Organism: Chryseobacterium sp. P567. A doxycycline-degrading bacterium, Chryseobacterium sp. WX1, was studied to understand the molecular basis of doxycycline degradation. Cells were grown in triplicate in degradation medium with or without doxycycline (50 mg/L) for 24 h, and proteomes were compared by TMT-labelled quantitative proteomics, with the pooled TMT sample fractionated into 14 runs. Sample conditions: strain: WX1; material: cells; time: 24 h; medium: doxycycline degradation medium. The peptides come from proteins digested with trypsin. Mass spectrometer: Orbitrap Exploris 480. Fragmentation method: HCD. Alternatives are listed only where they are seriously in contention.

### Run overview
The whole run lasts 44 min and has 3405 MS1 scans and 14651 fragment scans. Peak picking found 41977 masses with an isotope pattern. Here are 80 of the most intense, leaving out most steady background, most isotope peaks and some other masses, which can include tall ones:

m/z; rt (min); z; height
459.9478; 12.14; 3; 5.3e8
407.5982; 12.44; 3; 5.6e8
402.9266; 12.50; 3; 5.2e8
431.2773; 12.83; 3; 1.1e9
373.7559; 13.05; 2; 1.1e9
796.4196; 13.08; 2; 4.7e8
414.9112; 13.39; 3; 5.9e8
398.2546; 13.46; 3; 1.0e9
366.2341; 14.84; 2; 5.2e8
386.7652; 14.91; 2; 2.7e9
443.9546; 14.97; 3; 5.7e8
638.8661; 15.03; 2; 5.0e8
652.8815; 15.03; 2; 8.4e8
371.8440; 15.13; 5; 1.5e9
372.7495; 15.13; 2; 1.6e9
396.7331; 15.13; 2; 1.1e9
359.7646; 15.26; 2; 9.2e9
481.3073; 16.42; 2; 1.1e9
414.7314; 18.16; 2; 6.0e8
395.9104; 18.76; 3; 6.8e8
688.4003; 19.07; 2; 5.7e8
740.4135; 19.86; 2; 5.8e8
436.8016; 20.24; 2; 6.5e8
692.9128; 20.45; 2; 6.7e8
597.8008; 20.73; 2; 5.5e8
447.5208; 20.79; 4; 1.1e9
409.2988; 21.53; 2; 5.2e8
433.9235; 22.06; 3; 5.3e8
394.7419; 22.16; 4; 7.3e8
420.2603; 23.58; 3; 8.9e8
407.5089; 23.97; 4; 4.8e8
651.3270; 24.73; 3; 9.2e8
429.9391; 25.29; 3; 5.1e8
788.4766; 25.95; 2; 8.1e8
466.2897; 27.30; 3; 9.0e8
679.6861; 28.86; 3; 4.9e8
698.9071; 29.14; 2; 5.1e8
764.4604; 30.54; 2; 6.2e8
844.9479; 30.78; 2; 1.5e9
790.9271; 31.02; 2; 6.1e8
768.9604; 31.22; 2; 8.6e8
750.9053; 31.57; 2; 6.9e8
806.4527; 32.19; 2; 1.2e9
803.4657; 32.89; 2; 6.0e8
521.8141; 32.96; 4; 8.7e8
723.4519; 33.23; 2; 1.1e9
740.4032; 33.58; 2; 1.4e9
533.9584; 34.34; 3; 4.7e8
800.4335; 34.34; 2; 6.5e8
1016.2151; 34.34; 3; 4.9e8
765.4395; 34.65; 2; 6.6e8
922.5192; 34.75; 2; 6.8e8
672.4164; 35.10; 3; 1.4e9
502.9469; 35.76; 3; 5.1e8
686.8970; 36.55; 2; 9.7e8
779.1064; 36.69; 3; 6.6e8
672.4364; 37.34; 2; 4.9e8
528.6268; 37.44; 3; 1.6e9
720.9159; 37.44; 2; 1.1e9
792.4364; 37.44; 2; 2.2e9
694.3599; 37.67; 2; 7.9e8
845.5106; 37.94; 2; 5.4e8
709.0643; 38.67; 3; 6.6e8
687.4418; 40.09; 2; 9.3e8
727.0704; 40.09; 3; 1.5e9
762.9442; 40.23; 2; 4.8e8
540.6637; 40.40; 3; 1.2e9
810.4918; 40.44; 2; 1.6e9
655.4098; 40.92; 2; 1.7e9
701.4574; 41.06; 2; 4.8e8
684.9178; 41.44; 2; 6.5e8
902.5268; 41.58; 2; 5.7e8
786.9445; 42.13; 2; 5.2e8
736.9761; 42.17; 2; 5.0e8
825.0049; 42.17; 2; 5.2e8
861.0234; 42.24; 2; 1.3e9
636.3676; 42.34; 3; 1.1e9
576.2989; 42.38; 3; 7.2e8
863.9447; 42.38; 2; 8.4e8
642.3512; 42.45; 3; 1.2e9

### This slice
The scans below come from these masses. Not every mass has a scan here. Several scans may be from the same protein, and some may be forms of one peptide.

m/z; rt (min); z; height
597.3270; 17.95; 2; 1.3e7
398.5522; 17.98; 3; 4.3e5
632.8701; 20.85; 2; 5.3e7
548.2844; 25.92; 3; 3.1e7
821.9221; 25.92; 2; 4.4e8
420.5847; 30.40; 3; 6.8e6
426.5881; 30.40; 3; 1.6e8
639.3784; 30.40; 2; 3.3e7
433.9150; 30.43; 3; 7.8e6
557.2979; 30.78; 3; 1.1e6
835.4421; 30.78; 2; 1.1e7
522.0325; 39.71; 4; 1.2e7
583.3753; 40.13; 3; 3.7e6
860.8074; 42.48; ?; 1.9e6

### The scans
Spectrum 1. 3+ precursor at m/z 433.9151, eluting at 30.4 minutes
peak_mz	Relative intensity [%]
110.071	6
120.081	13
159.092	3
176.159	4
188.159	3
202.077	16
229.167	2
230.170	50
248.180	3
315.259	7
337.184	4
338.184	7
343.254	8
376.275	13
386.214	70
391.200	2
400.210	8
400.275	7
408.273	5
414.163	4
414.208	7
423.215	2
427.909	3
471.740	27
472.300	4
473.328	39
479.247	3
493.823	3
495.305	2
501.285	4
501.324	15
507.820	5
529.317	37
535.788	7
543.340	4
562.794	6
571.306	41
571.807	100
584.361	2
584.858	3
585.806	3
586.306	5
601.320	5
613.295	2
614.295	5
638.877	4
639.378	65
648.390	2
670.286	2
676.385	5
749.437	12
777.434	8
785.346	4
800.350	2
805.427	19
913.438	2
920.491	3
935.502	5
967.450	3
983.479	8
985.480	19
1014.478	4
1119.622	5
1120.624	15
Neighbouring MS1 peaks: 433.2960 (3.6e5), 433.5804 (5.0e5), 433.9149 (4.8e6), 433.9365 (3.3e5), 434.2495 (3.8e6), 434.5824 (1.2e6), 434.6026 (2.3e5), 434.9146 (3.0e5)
Rank 1: [TMT6plex]-IGEFEPK[TMT6plex] with a sodium ion in place of a proton (+21.982 Da) (unlocalised) (90%)
From: RNA ligase (ATP) (EU348_14590, A0A411DPP0, Chryseobacterium indologenes)
Labelled peaks: y1 376.275; y2 473.328; y4 2+ 386.214; y6 2+ 479.247; b1 343.254; b2 400.275; b3 529.317; b4 676.385; a1 315.259; a3 501.324; a4 648.390; parent-H2O 3+ 427.909; Imm-F 120.081; cleaved tag 230.170

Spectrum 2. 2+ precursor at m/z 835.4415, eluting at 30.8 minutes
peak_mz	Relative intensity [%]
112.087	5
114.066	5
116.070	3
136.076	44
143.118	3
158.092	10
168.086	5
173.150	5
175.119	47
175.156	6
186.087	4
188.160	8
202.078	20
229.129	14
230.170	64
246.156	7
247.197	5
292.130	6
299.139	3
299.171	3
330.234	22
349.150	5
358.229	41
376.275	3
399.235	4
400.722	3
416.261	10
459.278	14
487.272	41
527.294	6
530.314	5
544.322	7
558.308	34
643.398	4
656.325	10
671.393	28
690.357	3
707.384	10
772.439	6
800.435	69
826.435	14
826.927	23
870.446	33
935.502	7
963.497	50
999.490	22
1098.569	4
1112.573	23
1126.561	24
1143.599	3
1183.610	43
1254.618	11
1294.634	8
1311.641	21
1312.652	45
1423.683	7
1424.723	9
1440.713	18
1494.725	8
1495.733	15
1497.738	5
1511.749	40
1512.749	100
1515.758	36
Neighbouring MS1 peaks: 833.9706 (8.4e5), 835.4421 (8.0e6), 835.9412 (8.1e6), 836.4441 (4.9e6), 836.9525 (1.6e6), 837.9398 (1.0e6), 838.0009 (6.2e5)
Rank 1: [TMT6plex]-QEALEYYQGIAR (99%)
From: YpdA family putative bacillithiol disulfide reductase (ypdA, A0A411DJ21, Chryseobacterium indologenes)
Labelled peaks: y1 175.119; y2 246.156; y4 416.261; y5 544.322; y6 707.384; y7 870.446; y8 999.490; y9 1112.573; y10 1183.610; y11 1312.652; b1 358.229; b2 487.272; b3 558.308; b4 671.393; b5 800.435; b6 963.497; b7 1126.561; b8 1254.618; b9 1311.641; b10 1424.723; y1-NH3 158.092; y2-NH3 229.129; y4-NH3 399.235; y5-NH3 527.294; y6-NH3 690.357; a1 330.234; a2 459.278; a3 530.314; a4 643.398; a5 772.439; a6 935.502; a7 1098.569; parent-H2O 2+ 826.435; parent-NH3 2+ 826.927; internal QG 186.087; internal YQ 292.130; internal QGI 299.171; internal YQG 349.150; Imm-R-NH3 112.087; Imm-Y 136.076; cleaved tag 230.170

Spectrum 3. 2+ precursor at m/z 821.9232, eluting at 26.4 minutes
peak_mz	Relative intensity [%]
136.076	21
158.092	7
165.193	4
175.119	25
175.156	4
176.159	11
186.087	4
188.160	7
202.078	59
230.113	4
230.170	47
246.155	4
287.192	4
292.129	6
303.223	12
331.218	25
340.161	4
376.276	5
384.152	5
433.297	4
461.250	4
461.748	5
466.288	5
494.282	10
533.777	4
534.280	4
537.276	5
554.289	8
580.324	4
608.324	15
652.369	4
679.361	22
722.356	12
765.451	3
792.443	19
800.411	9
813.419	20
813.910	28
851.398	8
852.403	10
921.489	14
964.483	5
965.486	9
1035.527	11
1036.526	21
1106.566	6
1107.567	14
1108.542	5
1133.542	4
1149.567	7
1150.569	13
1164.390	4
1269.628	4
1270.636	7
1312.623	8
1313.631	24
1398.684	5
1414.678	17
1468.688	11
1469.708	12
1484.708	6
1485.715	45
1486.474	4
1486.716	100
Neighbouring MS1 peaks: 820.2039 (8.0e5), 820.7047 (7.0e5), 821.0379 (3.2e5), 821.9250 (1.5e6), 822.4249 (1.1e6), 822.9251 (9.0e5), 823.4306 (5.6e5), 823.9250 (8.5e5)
Rank 1: [TMT6plex]-TYNAIENAYQAR (99%)
From: RNA ligase (ATP) (EU348_14590, A0A411DPP0, Chryseobacterium indologenes)
Labelled peaks: y1 175.119; y2 246.155; y4 537.276; y6 722.356; y7 851.398; y8 964.483; y10 1149.567; y11 1312.623; b1 331.218; b2 494.282; b3 608.324; b4 679.361; b5 792.443; b6 921.489; b7 1035.527; b8 1106.566; b9 1269.628; y1-NH3 158.092; a1 303.223; a2 466.288; a3 580.324; Imm-Y 136.076; cleaved tag 230.170

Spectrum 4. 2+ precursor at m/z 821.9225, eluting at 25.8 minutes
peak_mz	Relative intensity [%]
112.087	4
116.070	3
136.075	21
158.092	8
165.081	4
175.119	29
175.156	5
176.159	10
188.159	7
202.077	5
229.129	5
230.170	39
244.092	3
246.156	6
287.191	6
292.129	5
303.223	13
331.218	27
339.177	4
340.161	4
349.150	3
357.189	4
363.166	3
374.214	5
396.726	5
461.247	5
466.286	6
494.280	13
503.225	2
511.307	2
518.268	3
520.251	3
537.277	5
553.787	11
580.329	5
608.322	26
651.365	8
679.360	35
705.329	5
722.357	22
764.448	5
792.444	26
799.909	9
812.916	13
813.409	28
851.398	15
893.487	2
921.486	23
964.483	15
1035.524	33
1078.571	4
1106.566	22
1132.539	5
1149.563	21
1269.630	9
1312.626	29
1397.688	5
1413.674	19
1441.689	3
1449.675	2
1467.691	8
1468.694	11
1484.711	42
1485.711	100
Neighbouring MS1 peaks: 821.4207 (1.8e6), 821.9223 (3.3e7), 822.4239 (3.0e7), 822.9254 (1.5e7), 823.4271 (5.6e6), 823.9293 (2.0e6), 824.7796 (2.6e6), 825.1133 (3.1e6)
Same precursor as scan 3. Recurring here: scan 3's y1, y2, y4, y6, y7, y8, y10 and y11.
Rank 1: [TMT6plex]-TYNAIENAYQAR (99%)
From: RNA ligase (ATP) (EU348_14590, A0A411DPP0, Chryseobacterium indologenes)
Labelled peaks: y1 175.119; y2 246.156; y3 374.214; y4 537.277; y6 722.357; y7 851.398; y8 964.483; y9 2+ 518.268; y10 1149.563; y11 1312.626; b1 331.218; b2 494.280; b3 608.322; b4 679.360; b5 792.444; b6 921.486; b7 1035.524; b8 1106.566; b9 1269.630; b10 1397.688; y1-NH3 158.092; y2-NH3 229.129; y3-NH3 357.189; y4-NH3 520.251; y6-NH3 705.329; y10-NH3 1132.539; a1 303.223; a2 466.286; a3 580.329; a4 651.365; a5 764.448; a6 893.487; a8 1078.571; parent-H2O 2+ 812.916; parent-NH3 2+ 813.409; internal EN 244.092; internal YQ 292.129; internal YNA 349.150; internal AYQ 363.166; Imm-R-NH3 112.087; Imm-Y 136.075; cleaved tag 230.170

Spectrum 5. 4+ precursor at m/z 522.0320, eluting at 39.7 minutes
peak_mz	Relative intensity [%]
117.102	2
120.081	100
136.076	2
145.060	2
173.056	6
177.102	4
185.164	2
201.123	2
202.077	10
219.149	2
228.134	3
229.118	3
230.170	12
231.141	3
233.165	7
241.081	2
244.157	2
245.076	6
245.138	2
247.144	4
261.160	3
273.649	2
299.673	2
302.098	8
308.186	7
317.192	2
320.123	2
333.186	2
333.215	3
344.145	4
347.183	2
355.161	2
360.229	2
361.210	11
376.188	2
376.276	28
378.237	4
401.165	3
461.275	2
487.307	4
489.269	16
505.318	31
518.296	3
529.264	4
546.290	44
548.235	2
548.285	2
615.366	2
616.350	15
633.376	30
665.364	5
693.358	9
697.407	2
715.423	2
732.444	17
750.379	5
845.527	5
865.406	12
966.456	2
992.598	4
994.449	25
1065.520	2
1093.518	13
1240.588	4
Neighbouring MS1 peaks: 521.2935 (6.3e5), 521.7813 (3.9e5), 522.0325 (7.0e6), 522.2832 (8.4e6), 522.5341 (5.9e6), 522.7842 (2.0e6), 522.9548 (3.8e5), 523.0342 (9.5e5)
Rank 1: [TMT6plex]-MQGFGDEVFIVQEK[TMT6plex] (99%)
From: RNA ligase (ATP) (EU348_14590, A0A411DPP0, Chryseobacterium indologenes)
Labelled peaks: y1 376.276; y2 505.318; y3 633.376; y3 2+ 317.192; y4 732.444; y5 845.527; y6 992.598; b1 361.210; b2 489.269; b3 546.290; b4 693.358; b5 750.379; b6 865.406; b7 994.449; b8 1093.518; b9 1240.588; y2-H2O 487.307; y2-H2O 2+ 244.157; y3-H2O 615.366; y3-NH3 616.350; y3-H2O 2+ 308.186; y4-NH3 715.423; b3-NH3 529.264; a1 333.215; a2 461.275; a3 518.296; a4 665.364; a7 966.456; a8 1065.520; internal GD-CO 145.060; internal GD 173.056; internal EV-CO 201.123; internal VF-CO 219.149; internal VQ 228.134; internal EV 229.118; internal FI-CO 233.165; internal DE 245.076; internal VF 247.144; internal FI 261.160; internal GDE 302.098; internal FGD 320.123; internal DEV 344.145; internal VFI 360.229; internal EVF 376.188; internal GDEV 401.165; Imm-F 120.081; cleaved tag 230.170

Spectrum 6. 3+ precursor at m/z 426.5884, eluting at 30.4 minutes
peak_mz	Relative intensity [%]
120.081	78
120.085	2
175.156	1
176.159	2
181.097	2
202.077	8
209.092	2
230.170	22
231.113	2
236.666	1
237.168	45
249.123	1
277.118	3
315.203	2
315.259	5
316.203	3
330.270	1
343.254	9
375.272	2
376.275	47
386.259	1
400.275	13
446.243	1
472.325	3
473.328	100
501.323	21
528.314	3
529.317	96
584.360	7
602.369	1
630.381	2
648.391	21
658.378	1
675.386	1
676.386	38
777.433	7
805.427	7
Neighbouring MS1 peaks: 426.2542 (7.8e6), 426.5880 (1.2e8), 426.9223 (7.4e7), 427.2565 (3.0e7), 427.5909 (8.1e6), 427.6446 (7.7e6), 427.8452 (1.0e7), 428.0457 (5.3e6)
Against scan 1, the neutral mass is about 21.98 Da lighter. Recurring here: scan 1's b1, b2, b3, b4, y1 and y2.
Rank 1: [TMT6plex]-IGEFEPK[TMT6plex] (98%)
From: RNA ligase (ATP) (EU348_14590, A0A411DPP0, Chryseobacterium indologenes)
Labelled peaks: y1 376.275; y2 473.328; y2 2+ 237.168; y3 602.369; b1 343.254; b2 400.275; b3 529.317; b4 676.386; b5 805.427; y3-H2O 584.360; b4-H2O 658.378; a1 315.259; a3 501.323; a4 648.391; a5 777.433; internal EF-CO 249.123; internal EF 277.118; Imm-F 120.081; cleaved tag 230.170

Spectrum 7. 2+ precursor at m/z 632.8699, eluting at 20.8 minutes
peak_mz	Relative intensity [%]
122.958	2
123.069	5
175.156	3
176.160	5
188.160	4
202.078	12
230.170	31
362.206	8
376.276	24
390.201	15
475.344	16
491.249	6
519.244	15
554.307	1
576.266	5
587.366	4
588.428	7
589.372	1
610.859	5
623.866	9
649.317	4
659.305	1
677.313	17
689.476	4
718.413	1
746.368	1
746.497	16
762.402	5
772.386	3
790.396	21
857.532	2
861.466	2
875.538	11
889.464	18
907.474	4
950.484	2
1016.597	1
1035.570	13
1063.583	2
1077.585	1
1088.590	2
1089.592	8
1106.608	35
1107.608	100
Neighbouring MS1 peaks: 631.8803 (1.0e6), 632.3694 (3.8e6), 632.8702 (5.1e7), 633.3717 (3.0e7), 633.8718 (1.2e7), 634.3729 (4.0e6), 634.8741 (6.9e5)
Rank 1: [TMT6plex]-C[Carbamidomethyl]EGTIVK[TMT6plex] (99%)
From: RNA ligase (ATP) (EU348_14590, A0A411DPP0, Chryseobacterium indologenes)
Labelled peaks: y1 376.276; y2 475.344; y3 588.428; y4 689.476; y5 746.497; y6 875.538; b1 390.201; b2 519.244; b3 576.266; b4 677.313; b5 790.396; b6 889.464; y6-H2O 857.532; b4-H2O 659.305; b5-H2O 772.386; a1 362.206; a2 491.249; a4 649.317; a5 762.402; a6 861.466; parent-H2O 2+ 623.866; cleaved tag 230.170

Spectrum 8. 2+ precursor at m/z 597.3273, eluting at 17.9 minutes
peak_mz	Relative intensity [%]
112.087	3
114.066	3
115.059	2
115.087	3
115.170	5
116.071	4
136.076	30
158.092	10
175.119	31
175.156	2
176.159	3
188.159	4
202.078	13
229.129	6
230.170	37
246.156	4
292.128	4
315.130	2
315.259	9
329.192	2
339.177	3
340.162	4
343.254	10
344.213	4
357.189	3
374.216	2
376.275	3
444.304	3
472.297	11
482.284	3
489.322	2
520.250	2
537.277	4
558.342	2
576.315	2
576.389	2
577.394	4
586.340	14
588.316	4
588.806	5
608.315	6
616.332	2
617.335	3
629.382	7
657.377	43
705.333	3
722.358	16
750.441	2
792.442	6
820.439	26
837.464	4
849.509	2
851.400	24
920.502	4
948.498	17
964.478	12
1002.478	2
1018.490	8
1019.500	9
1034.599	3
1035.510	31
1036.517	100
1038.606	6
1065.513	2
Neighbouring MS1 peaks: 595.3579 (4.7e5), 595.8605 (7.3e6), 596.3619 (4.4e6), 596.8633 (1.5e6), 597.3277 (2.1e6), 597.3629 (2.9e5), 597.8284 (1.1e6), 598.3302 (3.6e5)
Against scan 4, this peptide measures about 449.19 Da lighter. Recurring here: that scan's y1, y2, y3, y4, y6 and y7. Shifted by that mass: that scan's b5 to 343.254 (b1 here), b6 to 472.297 (b2 here), b7 to 586.340 (b3 here), b8 to 657.377 (b4 here), b9 to 820.439 (b5 here).
Rank 1: [TMT6plex]-IENAYQAR (99%)
From: RNA ligase (ATP) (EU348_14590, A0A411DPP0, Chryseobacterium indologenes)
Labelled peaks: y1 175.119; y2 246.156; y3 374.216; y4 537.277; y5 608.315; y6 722.358; y7 851.400; b1 343.254; b2 472.297; b3 586.340; b4 657.377; b5 820.439; b6 948.498; y1-NH3 158.092; y2-NH3 229.129; y3-NH3 357.189; y4-NH3 520.250; y6-NH3 705.333; a1 315.259; a2 444.304; a3 558.342; a4 629.382; a5 792.442; a6 920.502; internal YQ 292.128; internal ENA 315.130; Imm-R-NH3 112.087; Imm-Y 136.076; cleaved tag 230.170

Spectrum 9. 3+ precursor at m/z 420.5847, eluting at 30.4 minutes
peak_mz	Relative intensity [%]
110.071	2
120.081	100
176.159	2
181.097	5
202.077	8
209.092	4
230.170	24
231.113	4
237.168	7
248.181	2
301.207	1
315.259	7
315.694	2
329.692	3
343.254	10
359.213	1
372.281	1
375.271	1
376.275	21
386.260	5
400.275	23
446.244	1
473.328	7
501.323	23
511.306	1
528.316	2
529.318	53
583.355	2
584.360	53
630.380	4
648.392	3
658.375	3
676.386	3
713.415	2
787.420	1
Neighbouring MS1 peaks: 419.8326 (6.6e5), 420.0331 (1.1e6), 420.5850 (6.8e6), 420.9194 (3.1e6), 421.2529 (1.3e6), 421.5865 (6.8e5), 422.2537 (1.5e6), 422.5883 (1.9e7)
Compared with scan 6, the neutral mass is about 18.01 Da lighter. Shared peaks include that scan's b1, b2, b3, b4, y1, y2 and y2 2+. Shifted by that mass: scan 6's b5 to 787.420, y3 to 584.360.
Rank 1: [TMT6plex]-IGEFE[Dehydrated]PK[TMT6plex] (85%)
From: RNA ligase (ATP) (EU348_14590, A0A411DPP0, Chryseobacterium indologenes)
Labelled peaks: y1 376.275; y2 473.328; y2 2+ 237.168; y3 584.360; b1 343.254; b2 400.275; b3 529.318; b4 676.386; b5 787.420; y4-H2O 713.415; b3-H2O 511.306; b4-H2O 658.375; a1 315.259; a2 372.281; a3 501.323; a4 648.392; internal E[Dehydrated]P-CO 181.097; internal E[Dehydrated]P 209.092; Imm-F 120.081; cleaved tag 230.170

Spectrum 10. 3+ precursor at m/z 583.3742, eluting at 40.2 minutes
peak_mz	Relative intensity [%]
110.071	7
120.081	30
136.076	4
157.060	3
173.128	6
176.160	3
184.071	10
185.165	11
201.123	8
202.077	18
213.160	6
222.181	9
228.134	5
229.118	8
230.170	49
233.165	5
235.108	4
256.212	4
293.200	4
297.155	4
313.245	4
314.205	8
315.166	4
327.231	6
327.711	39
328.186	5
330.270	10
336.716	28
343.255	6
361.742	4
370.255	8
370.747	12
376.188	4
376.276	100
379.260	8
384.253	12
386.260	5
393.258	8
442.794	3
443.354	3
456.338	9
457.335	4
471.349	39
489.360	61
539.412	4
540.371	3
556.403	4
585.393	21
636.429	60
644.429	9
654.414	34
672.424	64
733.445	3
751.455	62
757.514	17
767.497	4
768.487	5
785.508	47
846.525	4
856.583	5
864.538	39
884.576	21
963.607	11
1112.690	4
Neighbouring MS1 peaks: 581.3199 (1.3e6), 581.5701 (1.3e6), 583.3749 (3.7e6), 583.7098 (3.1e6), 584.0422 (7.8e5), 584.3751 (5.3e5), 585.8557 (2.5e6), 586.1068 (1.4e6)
Rank 1: K[TMT6plex]LNSLVIDFIK[TMT6plex] (90%) or [TMT6plex]-KLNSLVIDFIK[TMT6plex] (5%)
Positional isomers that this scan does not fully resolve.
From: RNA ligase (ATP) (EU348_14590, A0A411DPP0, Chryseobacterium indologenes)
Labelled peaks for the first candidate: y1 376.276; y2 489.360; y3 636.429; y4 751.455; y5 864.538; y6 963.607; b2 471.349; b3 585.393; b3 2+ 293.200; b4 672.424; b4 2+ 336.716; b5 785.508; b5 2+ 393.258; b6 884.576; b6 2+ 442.794; b8 1112.690; y4-H2O 733.445; y5-H2O 846.525; b4-H2O 654.414; b4-H2O 2+ 327.711; b5-H2O 767.497; b5-NH3 768.487; b5-H2O 2+ 384.253; a1 330.270; a2 443.354; a4 644.429; a5 757.514; a6 856.583; internal SL-CO 173.128; internal LV-CO 185.165; internal SL 201.123; internal LV 213.160; internal LN 228.134; internal ID 229.118; internal LNS-H2O 297.155; internal LNS 315.166; internal VID 328.186; internal IDF 376.188; Imm-F 120.081; cleaved tag 230.170

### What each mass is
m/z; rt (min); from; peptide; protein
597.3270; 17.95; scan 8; [TMT6plex]-IENAYQAR; RNA ligase (ATP) (A0A411DPP0)
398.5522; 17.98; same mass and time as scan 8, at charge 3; [TMT6plex]-IENAYQAR; RNA ligase (ATP) (A0A411DPP0)
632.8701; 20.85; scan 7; [TMT6plex]-C[Carbamidomethyl]EGTIVK[TMT6plex]; RNA ligase (ATP) (A0A411DPP0)
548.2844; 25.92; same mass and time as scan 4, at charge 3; [TMT6plex]-TYNAIENAYQAR; RNA ligase (ATP) (A0A411DPP0)
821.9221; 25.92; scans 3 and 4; [TMT6plex]-TYNAIENAYQAR; RNA ligase (ATP) (A0A411DPP0)
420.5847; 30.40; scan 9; [TMT6plex]-IGEFE[Dehydrated]PK[TMT6plex]; RNA ligase (ATP) (A0A411DPP0)
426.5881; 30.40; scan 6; [TMT6plex]-IGEFEPK[TMT6plex]; RNA ligase (ATP) (A0A411DPP0)
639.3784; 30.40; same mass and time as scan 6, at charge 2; [TMT6plex]-IGEFEPK[TMT6plex]; RNA ligase (ATP) (A0A411DPP0)
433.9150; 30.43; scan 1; [TMT6plex]-IGEFEPK[TMT6plex] plus a sodium ion in place of a proton (+21.982 Da), site not determined; RNA ligase (ATP) (A0A411DPP0)
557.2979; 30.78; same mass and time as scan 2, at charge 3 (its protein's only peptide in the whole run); [TMT6plex]-QEALEYYQGIAR; ypdA (rests on one peptide)
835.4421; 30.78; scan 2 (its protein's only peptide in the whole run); [TMT6plex]-QEALEYYQGIAR; ypdA (rests on one peptide)
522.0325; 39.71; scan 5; [TMT6plex]-MQGFGDEVFIVQEK[TMT6plex]; RNA ligase (ATP) (A0A411DPP0)
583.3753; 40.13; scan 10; K[TMT6plex]LNSLVIDFIK[TMT6plex] (site uncertain); RNA ligase (ATP) (A0A411DPP0)
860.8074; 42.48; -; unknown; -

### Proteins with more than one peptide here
- Scans 1, 3, 4, 5, 6, 7, 8, 9 and 10: 6 peptides of RNA ligase (ATP) (EU348_14590, A0A411DPP0, Chryseobacterium indologenes). These scans cover residues 5-16, 23-36, 200-206, 275-281 and 320-330 of its 338 residues.